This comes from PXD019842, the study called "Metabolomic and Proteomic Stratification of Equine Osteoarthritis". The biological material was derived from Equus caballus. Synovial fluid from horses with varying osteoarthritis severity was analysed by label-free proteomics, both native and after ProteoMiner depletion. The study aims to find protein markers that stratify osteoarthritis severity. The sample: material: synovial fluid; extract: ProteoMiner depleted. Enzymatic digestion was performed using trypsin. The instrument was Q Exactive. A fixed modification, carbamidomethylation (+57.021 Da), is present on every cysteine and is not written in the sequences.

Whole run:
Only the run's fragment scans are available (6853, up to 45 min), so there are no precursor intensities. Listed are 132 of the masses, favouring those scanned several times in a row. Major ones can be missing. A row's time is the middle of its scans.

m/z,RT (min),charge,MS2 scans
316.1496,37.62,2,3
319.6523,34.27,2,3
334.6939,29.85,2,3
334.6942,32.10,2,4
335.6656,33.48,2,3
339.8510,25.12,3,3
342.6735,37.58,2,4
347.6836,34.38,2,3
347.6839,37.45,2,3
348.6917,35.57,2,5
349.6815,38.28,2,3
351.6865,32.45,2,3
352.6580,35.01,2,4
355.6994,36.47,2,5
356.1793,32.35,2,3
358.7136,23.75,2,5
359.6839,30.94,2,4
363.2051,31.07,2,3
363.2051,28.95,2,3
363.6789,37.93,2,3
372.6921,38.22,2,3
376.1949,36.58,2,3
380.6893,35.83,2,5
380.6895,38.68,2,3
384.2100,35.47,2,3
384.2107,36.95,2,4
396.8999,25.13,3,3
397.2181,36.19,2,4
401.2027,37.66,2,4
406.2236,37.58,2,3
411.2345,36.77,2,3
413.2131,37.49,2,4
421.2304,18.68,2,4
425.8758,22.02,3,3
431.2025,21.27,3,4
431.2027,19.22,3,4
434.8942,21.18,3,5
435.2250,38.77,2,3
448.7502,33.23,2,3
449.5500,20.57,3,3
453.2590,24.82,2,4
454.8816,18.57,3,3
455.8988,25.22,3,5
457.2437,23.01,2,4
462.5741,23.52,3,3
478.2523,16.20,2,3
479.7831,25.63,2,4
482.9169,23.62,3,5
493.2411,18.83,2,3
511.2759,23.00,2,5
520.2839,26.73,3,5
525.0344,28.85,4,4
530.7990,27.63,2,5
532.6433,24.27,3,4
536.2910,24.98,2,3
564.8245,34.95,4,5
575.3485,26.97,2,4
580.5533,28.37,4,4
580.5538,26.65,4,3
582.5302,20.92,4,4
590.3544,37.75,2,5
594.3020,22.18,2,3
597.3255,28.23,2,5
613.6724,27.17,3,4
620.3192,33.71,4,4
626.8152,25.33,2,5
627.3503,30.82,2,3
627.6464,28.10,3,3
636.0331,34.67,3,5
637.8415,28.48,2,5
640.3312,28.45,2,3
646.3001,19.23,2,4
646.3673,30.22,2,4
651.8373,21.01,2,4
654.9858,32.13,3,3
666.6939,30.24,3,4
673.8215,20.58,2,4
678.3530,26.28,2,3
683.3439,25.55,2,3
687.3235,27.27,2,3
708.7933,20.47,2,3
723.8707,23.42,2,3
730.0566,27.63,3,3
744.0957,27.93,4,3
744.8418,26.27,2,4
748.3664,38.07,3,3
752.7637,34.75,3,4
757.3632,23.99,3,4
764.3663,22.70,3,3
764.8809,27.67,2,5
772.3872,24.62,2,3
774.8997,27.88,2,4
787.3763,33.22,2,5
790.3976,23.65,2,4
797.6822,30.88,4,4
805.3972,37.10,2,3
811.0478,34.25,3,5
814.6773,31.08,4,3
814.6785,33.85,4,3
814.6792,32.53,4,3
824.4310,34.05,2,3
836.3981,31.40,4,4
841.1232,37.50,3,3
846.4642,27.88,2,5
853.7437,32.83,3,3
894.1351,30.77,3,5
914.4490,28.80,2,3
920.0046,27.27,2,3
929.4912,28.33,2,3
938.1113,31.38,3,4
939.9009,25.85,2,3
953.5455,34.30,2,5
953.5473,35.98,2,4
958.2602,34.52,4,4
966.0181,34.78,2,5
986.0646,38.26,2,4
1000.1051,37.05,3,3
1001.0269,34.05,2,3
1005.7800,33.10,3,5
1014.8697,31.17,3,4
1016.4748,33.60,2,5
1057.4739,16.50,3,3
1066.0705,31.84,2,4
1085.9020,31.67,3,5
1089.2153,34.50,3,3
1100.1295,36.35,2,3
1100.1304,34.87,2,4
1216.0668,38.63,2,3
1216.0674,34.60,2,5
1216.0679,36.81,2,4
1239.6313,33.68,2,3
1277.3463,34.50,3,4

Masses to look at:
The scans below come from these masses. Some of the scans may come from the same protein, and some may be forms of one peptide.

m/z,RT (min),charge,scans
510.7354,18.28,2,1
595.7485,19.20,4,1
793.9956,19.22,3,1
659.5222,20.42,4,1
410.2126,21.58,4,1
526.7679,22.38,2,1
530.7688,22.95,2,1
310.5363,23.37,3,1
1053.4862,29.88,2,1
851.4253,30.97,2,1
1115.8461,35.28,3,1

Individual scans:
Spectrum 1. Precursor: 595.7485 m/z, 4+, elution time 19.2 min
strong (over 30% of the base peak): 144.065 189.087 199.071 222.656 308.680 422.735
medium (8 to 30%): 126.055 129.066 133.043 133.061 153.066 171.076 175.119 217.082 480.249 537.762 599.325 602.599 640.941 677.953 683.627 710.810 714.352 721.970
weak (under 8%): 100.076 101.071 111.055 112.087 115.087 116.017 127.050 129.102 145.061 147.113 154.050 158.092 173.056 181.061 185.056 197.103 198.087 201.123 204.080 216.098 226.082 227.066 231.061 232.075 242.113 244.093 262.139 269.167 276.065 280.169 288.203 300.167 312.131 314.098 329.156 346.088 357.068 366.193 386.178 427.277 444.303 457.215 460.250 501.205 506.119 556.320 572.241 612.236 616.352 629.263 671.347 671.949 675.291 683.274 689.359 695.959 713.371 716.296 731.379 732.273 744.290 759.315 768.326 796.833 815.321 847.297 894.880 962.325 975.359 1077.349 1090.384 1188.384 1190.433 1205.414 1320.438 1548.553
Annotation:
175.119	y1 +R
288.203	y2 +I
444.303	y3 +R
222.656	y3^2+
280.169	y4^2+ +D
616.352	y5 +G
308.680	y5^2+
731.379	y6 +D
366.193	y6^2+
422.735	y7^2+ +I
480.249	y8^2+ +D
537.762	y9^2+ +D
675.291	y11^2+ +CD
710.810	y12^2+ +A
768.326	y13^2+ +D
796.833	y14^2+ +G
602.599	y16^3+ +GR
640.941	y17^3+ +D
683.627	y18^3+ +Q
721.970	y19^3+ +D
217.082	b2 +DT
158.092	y1-NH3
427.277	y3-NH3
599.325	y5-NH3
300.167	y5-NH3^2+
713.371	y6-H2O
714.352	y6-NH3
759.315	y13-H2O^2+
894.880	y16-NH3^2+
199.071	b2-H2O
314.098	b3-H2O
189.087	a2
145.061	int(DG-CO)
173.056	int(DG)
204.080	int(AC-CO)
216.098	int(DQ-CO)
231.061	int(DD)
232.075	int(AC)
244.093	int(DQ)
276.065	int(CD)
329.156	int(DGR)
346.088	int(DDD)
386.178	int(DGRG)
457.215	int(QDGR)
506.119	int(CDDD)
101.071	immonium Q
112.087	immonium R-NH3
133.043	immonium C(cam)
Rank 1: DTDQDGRGDACDDDIDGDRIR, probability 0.99
Protein: Cartilage oligomeric matrix protein (COMP, F6U3D3)

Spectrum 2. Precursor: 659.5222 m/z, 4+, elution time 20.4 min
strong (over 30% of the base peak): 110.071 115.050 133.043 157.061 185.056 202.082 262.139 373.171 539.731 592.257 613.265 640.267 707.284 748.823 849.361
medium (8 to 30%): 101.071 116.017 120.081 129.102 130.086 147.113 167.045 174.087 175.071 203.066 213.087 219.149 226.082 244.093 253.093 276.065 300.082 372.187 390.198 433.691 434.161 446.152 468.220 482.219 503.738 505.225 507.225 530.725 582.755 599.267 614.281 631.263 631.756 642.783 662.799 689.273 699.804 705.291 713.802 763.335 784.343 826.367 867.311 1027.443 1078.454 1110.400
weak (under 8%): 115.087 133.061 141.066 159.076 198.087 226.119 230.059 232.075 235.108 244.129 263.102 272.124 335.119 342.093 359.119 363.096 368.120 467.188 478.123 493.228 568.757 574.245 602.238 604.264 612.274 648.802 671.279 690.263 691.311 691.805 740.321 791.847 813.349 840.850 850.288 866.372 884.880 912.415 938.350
Annotation:
147.113	y1 +K
262.139	y2 +D
390.198	y3 +Q
505.225	y4 +D
592.257	y5 +S
707.284	y6 +D
867.311	y7 +C
434.161	y7^2+
938.350	y8 +A
1110.400	y10 +GD
202.082	b2 +SN
813.349	b7
912.415	b8 +V
1027.443	b9 +D
582.755	b10^2+ +H
640.267	b11^2+ +D
713.802	b12^2+ +F
763.335	b13^2+ +V
791.847	b14^2+ +G
849.361	b15^2+ +D
884.880	b16^2+ +A
129.102	y1-H2O
130.086	y1-NH3
244.129	y2-H2O
372.187	y3-H2O
373.171	y3-NH3
574.245	y5-H2O
689.273	y6-H2O
690.263	y6-NH3
850.288	y7-NH3
185.056	b2-NH3
631.263	b11-H2O^2+
631.756	b11-NH3^2+
705.291	b12-NH3^2+
840.850	b15-NH3^2+
174.087	a2
175.071	int(DS-CO)
203.066	int(DS)
213.087	int(PD)
232.075	int(AC)
235.108	int(DF-CO)
244.093	int(DQ)
253.093	int(DH)
263.102	int(DF)
272.124	int(VGD)
276.065	int(CD)
359.119	int(DQD)
363.096	int(CDS)
368.120	int(DHD)
446.152	int(DSDQ)
467.188	int(DVDH)
478.123	int(CDSD)
612.274	int(PDQRD)
101.071	immonium Q
110.071	immonium H
120.081	immonium F
133.043	immonium C(cam)
Rank 1: SNPDQRDVDHDFVGDACDSDQDK, probability 0.99
Protein: Cartilage oligomeric matrix protein (COMP, F6U3D3)

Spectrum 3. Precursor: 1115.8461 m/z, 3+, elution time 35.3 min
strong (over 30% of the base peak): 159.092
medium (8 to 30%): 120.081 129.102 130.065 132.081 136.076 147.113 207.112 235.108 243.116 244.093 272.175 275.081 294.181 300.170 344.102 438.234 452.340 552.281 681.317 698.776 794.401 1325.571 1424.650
Annotation:
147.113	y1 +K
294.181	y2 +F
438.234	y4 +GS
552.281	y5 +N
681.317	y6 +E
794.401	y7 +L
1325.571	y11
1424.650	y12 +V
235.108	b2 +YA
129.102	y1-H2O
207.112	a2
244.093	int(DQ)
272.175	int(LW-CO)
275.081	int(CN)
300.170	int(LW)
120.081	immonium F
136.076	immonium Y
159.092	immonium W
Rank 1: YADQDQNSICNSLLWLVENCQLENGSFK, probability 0.90
Protein: Complement C5 (C5, A0A9L0RMF3)

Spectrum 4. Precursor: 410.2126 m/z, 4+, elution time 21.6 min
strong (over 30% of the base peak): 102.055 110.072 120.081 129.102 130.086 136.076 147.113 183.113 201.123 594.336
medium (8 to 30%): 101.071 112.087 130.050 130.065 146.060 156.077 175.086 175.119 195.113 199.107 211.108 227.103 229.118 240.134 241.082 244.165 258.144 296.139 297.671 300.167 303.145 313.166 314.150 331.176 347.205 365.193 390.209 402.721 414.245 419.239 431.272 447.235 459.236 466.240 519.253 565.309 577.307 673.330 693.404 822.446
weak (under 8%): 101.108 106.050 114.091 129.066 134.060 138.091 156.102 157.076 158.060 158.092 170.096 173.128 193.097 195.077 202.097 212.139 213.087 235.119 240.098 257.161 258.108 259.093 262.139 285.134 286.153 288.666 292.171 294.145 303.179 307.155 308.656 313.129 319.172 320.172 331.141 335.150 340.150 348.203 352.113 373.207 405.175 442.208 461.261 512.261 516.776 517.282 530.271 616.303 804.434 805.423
Annotation:
147.113	y1 +K
138.091	y2^2+ +Q
431.272	y3 +R
594.336	y4 +Y
297.671	y4^2+
693.404	y5 +V
347.205	y5^2+
822.446	y6 +E
461.261	y7^2+ +V
331.176	b2 +KW(+15.99)
459.236	b3 +Q
129.102	y1-H2O
130.086	y1-NH3
257.161	y2-H2O
258.144	y2-NH3
414.245	y3-NH3
577.307	y4-NH3
804.434	y6-H2O
805.423	y6-NH3
402.721	y6-H2O^2+
516.776	y8-H2O^2+
313.166	b2-H2O
314.150	b2-NH3
442.208	b3-NH3
673.330	b10-H2O^2+
101.108	a1
303.179	a2
419.239	int(VYR)
101.071	immonium Q
102.055	immonium E
112.087	immonium R-NH3
136.076	immonium Y
517.282	y8-H2O^2+ isotope
Rank 1: KW(+15.99)QEEVEVYRQK, probability 0.75; another sequence or form, probability 0.25
Protein: Apolipoprotein A-I (APOA1, A0A9L0RR06), if the peptide is right

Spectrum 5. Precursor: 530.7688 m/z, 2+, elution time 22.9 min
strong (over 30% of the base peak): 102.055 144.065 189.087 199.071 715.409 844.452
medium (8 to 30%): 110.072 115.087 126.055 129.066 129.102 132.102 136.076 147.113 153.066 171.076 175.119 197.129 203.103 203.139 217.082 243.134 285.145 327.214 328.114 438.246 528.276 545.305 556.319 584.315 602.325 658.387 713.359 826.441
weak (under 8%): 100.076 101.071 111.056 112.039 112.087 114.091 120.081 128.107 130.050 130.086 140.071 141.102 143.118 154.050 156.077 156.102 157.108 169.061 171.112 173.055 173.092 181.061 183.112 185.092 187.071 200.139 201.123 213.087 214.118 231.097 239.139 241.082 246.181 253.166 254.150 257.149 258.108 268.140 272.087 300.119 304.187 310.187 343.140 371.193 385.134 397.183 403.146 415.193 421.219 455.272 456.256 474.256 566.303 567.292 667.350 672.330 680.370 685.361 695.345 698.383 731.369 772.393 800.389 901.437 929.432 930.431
Annotation:
132.102	y1 +L
545.305	y4 +RQE
658.387	y5 +L
715.409	y6 +G
844.452	y7 +E
217.082	b2 +DT
403.146	b4 +EG
672.330	b6 +LR
800.389	b7 +Q
929.432	b8 +E
114.091	y1-H2O
243.134	y2-H2O
371.193	y3-H2O
528.276	y4-NH3
698.383	y6-NH3
826.441	y7-H2O
199.071	b2-H2O
328.114	b3-H2O
385.134	b4-H2O
189.087	a2
772.393	a7
901.437	a8
327.214	int(GLR)
455.272	int(GLRQ)
456.256	int(EGLR)
101.071	immonium Q
102.055	immonium E
112.087	immonium R-NH3
930.431	b8 isotope
Rank 1: DTEGLRQEL, probability 0.99
Protein: Apolipoprotein A-I (APOA1, A0A9L0RR06)

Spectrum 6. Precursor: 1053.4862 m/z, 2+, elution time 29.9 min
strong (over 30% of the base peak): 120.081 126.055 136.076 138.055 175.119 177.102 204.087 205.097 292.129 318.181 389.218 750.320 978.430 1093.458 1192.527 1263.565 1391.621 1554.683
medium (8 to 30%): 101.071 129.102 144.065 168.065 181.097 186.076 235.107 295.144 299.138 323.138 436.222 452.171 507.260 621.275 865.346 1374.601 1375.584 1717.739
Annotation:
175.119	y1 +R
621.275	y5
750.320	y6 +E
865.346	y7 +D
978.430	y8 +L
1093.458	y9 +D
1192.527	y10 +V
1263.565	y11 +A
1391.621	y12 +Q
1554.683	y13 +Y
1717.739	y14 +Y
205.097	b2 +GF
318.181	b3 +L
389.218	b4 +A
1374.601	y12-NH3
177.102	a2
235.107	int(AY)
292.129	int(YQ)
101.071	immonium Q
120.081	immonium F
136.076	immonium Y
Rank 1: GFLAYYQAVDLDECASQR, probability 0.99
Protein: Complement C1r subcomponent (C1R, F6Z5L1)

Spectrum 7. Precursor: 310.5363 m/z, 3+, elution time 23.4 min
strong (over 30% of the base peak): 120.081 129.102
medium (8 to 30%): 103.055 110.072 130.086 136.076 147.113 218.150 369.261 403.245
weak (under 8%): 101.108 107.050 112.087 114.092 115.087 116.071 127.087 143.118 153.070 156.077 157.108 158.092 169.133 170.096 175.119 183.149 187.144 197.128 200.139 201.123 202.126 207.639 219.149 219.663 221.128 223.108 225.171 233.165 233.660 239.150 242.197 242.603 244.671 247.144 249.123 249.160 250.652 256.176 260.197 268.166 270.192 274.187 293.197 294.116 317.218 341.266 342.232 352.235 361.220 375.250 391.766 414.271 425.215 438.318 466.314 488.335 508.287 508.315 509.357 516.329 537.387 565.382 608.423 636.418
Annotation:
147.113	y1 +K
218.150	y2 +A
317.218	y3 +V
414.271	y4 +P
207.639	y4^2+
342.232	y6^2+ +RL
391.766	y7^2+ +V
247.144	b2 +FV
403.245	b3 +R
202.126	b3^2+
516.329	b4 +L
129.102	y1-H2O
130.086	y1-NH3
200.139	y2-H2O
201.123	y2-NH3
219.149	a2
375.250	a3
488.335	a4
169.133	int(PV-CO)
197.128	int(PV)
242.197	int(RL-CO)
256.176	int(VR)
268.166	int(PVA)
270.192	int(RL)
369.261	int(VRL)
466.314	int(VRLP)
101.108	immonium K
112.087	immonium R-NH3
120.081	immonium F
Rank 1: FVRLPVAK, probability 0.99
Protein: Complement C1r subcomponent (C1R, F6Z5L1)

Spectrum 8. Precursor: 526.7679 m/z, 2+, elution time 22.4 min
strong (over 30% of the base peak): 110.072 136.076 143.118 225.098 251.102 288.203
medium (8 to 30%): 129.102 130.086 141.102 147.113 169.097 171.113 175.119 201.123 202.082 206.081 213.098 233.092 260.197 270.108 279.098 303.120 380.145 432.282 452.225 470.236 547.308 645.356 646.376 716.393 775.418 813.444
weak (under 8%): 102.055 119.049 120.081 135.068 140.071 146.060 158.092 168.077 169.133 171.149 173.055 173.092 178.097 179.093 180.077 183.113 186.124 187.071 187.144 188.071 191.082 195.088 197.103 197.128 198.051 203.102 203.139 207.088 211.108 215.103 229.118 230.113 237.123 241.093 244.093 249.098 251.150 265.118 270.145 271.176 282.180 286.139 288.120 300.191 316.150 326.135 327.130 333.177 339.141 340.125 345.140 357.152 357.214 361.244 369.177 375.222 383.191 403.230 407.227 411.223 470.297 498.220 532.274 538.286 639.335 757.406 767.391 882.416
Annotation:
147.113	y1 +K
260.197	y2 +L
375.222	y3 +D
538.286	y4 +Y
639.335	y5 +T
767.391	y7 +GA
882.416	y8 +D
171.113	b2 +GL
286.139	b3 +D
129.102	y1-H2O
130.086	y1-NH3
357.214	y3-H2O
143.118	a2
230.113	int(GAT)
244.093	int(DGA)
345.140	int(DGAT)
380.145	int(TYD)
136.076	immonium Y
Rank 1: GLDGATYDLK, probability 0.95
Protein: C4a anaphylatoxin (LOC100059239, A0A9L0R7H5)

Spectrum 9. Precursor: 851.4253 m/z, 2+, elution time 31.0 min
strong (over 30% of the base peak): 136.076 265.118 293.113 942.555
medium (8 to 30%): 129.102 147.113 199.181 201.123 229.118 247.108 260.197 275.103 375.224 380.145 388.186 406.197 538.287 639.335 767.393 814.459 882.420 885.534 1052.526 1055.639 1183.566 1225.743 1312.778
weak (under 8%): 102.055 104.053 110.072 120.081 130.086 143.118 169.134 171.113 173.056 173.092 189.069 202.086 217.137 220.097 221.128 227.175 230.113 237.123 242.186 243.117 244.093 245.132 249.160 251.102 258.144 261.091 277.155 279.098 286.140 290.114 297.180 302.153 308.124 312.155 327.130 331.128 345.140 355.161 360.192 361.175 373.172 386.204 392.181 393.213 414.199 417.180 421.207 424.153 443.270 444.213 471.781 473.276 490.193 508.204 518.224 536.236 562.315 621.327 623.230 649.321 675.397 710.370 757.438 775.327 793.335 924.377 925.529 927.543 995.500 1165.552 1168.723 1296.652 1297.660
Relative to scan 8, the neutral mass is about 649.31 Da heavier. The peaks in common include that scan's y1, y2, y3, y4, y5, y7 and y8.
Annotation:
147.113	y1 +K
260.197	y2 +L
375.224	y3 +D
538.287	y4 +Y
639.335	y5 +T
710.370	y6 +A
767.393	y7 +G
882.420	y8 +D
995.500	y9 +L
1052.526	y10 +G
1183.566	y11 +M
1296.652	y12 +I
293.113	b2 +EY
406.197	b3 +L
129.102	y1-H2O
130.086	y1-NH3
242.186	y2-H2O
621.327	y5-H2O
1165.552	y11-H2O
275.103	b2-H2O
388.186	b3-H2O
102.055	a1
265.118	a2
143.118	int(GL-CO)
171.113	int(GL)
173.056	int(DG)
173.092	int(AT)
189.069	int(MG)
199.181	int(LI-CO)
201.123	int(LD-CO)
217.137	int(IM-CO)
227.175	int(LI)
229.118	int(LD)
230.113	int(GAT)
244.093	int(DGA)
245.132	int(IM)
249.160	int(YL-CO)
251.102	int(YD-CO)
277.155	int(YL)
279.098	int(YD)
286.140	int(GLD)
302.153	int(IMG)
345.140	int(DGAT)
380.145	int(TYD)
392.181	int(YDL)
417.180	int(MGLD)
104.053	immonium M
136.076	immonium Y
1297.660	y12 isotope
Rank 1: EYLIMGLDGATYDLK, probability 0.99
Protein: C4a anaphylatoxin (LOC100059239, A0A9L0R7H5)

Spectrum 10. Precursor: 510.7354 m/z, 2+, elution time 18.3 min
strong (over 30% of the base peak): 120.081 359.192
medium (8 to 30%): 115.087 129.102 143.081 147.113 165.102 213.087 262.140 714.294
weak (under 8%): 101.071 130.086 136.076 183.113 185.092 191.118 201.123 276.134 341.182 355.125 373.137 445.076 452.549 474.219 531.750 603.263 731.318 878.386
Annotation:
147.113	y1 +K
262.140	y2 +D
359.192	y3 +P
474.219	y4 +D
603.263	y5 +E
731.318	y6 +Q
878.386	y7 +F
143.081	b2 +AA
129.102	y1-H2O
130.086	y1-NH3
341.182	y3-H2O
714.294	y6-NH3
115.087	a2
185.092	int(DP-CO)
213.087	int(DP)
276.134	int(FQ)
355.125	int(QED-H2O)
373.137	int(QED)
101.071	immonium Q
120.081	immonium F
Rank 1: AAFQEDPDK, probability 0.99
Protein: Albumin (ALB, P35747)

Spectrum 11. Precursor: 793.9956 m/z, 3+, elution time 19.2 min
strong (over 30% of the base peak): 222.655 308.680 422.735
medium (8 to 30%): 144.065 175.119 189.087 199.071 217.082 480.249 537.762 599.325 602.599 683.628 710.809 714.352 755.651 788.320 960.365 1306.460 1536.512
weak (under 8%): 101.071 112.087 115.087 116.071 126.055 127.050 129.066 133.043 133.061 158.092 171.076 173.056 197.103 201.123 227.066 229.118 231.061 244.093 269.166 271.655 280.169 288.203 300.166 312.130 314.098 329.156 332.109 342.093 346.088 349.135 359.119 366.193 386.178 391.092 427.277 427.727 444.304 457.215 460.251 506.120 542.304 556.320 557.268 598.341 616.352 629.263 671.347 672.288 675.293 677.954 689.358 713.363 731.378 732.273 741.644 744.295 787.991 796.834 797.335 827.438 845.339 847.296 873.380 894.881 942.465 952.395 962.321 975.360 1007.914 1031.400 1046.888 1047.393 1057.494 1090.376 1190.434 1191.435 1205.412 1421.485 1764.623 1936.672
The same neutral mass as scan 1, in a different charge state and at about the same time. Shared peaks include that scan's y6^2+, y7^2+, y8^2+, y9^2+, y11^2+, y12^2+, y14^2+ and y18^3+.
Annotation:
175.119	y1 +R
288.203	y2 +I
444.304	y3 +R
222.655	y3^2+
280.169	y4^2+ +D
616.352	y5 +G
308.680	y5^2+
731.378	y6 +D
366.193	y6^2+
422.735	y7^2+ +I
480.249	y8^2+ +D
537.762	y9^2+ +D
675.293	y11^2+ +CD
710.809	y12^2+ +A
796.834	y14^2+ +GD
683.628	y18^3+
755.651	y20^3+ +TD
217.082	b2 +DT
332.109	b3 +D
788.320	b7
845.339	b8 +G
960.365	b9 +D
1031.400	b10 +A
1191.435	b11 +C
1306.460	b12 +D
1421.485	b13 +D
1536.512	b14 +D
1764.623	b16 +ID
1936.672	b18 +GD
1046.888	b19^2+ +R
158.092	y1-NH3
427.277	y3-NH3
542.304	y4-NH3
271.655	y4-NH3^2+
598.341	y5-H2O
599.325	y5-NH3
300.166	y5-NH3^2+
713.363	y6-H2O
714.352	y6-NH3
827.438	y7-NH3
942.465	y8-NH3
1057.494	y9-NH3
894.881	y16-NH3^2+
952.395	y17-NH3^2+
199.071	b2-H2O
314.098	b3-H2O
189.087	a2
787.991	p-H2O^3+
173.056	int(DG)
201.123	int(DI-CO)
229.118	int(DI)
231.061	int(DD)
244.093	int(DQ)
329.156	int(DGR)
346.088	int(DDD)
359.119	int(DQD)
386.178	int(DGRG)
391.092	int(CDD)
457.215	int(QDGR)
506.120	int(CDDD)
101.071	immonium Q
112.087	immonium R-NH3
133.043	immonium C(cam)
797.335	y14^2+ isotope
1047.393	b19^2+ isotope
Rank 1: DTDQDGRGDACDDDIDGDRIR, probability 0.99
Protein: Cartilage oligomeric matrix protein (COMP, F6U3D3)

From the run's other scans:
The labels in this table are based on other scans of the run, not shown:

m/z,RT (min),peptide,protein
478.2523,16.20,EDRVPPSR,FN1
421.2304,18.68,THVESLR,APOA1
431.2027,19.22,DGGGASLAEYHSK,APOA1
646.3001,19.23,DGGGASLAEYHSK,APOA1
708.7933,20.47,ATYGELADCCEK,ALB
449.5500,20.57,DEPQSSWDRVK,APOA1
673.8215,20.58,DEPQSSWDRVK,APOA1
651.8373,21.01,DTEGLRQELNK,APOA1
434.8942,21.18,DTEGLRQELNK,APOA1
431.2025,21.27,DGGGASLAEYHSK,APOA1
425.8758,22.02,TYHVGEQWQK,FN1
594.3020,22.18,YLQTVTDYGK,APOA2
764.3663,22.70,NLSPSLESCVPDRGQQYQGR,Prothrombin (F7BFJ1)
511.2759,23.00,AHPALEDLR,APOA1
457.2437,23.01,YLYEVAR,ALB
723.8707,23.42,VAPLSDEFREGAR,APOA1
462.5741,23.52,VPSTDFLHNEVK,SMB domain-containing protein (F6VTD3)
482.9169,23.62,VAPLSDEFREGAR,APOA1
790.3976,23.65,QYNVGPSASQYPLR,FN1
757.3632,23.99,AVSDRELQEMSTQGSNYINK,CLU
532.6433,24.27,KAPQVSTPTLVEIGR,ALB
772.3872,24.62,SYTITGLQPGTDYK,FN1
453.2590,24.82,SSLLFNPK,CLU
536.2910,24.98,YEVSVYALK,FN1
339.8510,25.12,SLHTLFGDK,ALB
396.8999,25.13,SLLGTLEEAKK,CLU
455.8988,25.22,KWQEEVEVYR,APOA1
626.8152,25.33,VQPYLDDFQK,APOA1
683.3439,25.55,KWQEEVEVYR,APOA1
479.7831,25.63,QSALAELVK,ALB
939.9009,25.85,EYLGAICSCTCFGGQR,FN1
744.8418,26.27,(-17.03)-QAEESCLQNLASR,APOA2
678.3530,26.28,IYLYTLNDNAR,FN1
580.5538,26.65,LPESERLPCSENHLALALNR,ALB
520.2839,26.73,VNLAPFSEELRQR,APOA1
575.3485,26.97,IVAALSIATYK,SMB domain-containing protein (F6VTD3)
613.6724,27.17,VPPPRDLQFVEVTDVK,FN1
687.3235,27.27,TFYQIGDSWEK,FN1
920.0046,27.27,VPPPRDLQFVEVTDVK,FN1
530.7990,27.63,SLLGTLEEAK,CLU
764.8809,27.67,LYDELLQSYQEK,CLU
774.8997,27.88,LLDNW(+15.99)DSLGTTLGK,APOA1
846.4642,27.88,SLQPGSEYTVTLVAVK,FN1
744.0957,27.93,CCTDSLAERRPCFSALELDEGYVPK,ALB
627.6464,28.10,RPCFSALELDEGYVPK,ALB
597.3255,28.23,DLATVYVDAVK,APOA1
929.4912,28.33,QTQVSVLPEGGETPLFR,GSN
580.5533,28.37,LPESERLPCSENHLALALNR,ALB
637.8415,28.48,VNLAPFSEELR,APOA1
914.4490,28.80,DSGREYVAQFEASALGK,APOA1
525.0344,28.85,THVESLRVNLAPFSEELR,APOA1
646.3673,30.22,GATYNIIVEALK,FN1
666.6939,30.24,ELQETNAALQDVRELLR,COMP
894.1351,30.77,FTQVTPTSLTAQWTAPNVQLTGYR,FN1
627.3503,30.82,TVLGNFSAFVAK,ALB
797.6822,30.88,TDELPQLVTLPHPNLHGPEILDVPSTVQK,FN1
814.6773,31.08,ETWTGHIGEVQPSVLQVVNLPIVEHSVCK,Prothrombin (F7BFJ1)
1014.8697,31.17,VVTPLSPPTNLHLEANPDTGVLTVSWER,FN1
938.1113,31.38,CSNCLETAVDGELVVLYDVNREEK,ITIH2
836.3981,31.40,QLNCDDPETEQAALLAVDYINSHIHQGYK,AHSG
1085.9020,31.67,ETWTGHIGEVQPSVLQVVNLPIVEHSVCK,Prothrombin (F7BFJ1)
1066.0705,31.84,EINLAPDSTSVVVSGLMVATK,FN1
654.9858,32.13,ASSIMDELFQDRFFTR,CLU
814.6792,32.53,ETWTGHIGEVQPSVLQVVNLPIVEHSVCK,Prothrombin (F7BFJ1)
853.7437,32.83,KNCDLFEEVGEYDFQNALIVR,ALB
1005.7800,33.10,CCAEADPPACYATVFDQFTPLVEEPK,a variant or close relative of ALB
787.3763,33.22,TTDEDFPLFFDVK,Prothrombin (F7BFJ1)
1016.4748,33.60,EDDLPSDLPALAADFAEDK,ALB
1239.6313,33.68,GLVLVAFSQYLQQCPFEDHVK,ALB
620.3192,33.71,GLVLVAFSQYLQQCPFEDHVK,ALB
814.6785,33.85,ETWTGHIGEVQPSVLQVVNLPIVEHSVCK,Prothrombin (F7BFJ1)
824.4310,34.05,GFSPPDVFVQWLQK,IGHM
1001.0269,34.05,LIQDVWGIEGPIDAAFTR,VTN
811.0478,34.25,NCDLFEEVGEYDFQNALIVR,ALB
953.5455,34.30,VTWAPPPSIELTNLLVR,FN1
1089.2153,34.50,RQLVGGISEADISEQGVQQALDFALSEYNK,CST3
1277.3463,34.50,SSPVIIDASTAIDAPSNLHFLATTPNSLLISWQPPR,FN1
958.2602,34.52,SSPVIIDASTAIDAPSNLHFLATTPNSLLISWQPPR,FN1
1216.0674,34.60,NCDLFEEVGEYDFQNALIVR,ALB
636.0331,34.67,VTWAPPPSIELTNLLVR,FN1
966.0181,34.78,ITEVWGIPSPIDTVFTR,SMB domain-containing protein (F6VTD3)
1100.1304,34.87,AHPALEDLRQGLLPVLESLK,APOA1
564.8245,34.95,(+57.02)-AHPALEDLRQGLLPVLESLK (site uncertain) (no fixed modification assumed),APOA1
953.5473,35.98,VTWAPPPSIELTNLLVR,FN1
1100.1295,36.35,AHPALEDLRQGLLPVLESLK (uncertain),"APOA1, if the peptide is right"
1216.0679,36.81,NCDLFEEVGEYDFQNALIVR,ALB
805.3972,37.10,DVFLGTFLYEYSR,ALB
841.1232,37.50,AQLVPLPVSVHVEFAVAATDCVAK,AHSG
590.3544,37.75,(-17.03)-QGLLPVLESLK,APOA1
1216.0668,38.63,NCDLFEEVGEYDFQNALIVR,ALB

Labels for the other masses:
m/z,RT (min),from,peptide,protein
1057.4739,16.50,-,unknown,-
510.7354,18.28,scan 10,AAFQEDPDK,ALB
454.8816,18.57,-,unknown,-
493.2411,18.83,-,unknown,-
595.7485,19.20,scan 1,DTDQDGRGDACDDDIDGDRIR,COMP
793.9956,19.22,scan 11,DTDQDGRGDACDDDIDGDRIR,COMP
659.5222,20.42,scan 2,SNPDQRDVDHDFVGDACDSDQDK,COMP
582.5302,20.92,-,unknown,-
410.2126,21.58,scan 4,KW(+15.99)QEEVEVYRQK (uncertain),"APOA1, if the peptide is right"
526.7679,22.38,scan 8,GLDGATYDLK,C4a anaphylatoxin (A0A9L0R7H5)
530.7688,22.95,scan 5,DTEGLRQEL,APOA1
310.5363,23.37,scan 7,FVRLPVAK,C1R
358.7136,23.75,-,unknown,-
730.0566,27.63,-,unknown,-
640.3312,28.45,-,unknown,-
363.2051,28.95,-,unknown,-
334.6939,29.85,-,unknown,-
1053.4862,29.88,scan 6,GFLAYYQAVDLDECASQR,C1R
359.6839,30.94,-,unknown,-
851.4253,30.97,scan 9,EYLIMGLDGATYDLK,C4a anaphylatoxin (A0A9L0R7H5)
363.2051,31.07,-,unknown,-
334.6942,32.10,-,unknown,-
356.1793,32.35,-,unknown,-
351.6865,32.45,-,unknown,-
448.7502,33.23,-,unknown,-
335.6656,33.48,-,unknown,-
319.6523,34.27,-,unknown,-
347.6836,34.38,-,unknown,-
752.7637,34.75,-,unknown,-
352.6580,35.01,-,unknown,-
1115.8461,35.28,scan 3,YADQDQNSICNSLLWLVENCQLENGSFK,Complement C5 (A0A9L0RMF3)
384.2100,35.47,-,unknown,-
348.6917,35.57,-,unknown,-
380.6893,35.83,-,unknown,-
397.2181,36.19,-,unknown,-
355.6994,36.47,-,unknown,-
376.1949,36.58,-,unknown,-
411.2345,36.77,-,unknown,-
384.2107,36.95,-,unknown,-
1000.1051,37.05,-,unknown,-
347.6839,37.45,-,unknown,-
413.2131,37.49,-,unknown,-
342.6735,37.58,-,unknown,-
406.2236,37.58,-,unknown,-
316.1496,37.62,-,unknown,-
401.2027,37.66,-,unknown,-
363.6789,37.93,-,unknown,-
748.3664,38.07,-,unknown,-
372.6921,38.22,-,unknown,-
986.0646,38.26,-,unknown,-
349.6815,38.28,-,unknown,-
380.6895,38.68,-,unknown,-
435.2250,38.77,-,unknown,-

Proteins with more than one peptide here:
- Scans 1, 2 and 11: 2 peptides of Cartilage oligomeric matrix protein (COMP, F6U3D3). These scans cover residues 365-385 and 418-440 of its 761 residues.
- Scans 6 and 7: 2 peptides of Complement C1r subcomponent (C1R, F6Z5L1). These scans cover residues 134-151 and 610-617 of its 706 residues.
- Scans 8 and 9: 2 peptides of C4a anaphylatoxin (LOC100059239, A0A9L0R7H5). These scans cover residues 1682-1696 of its 1744 residues.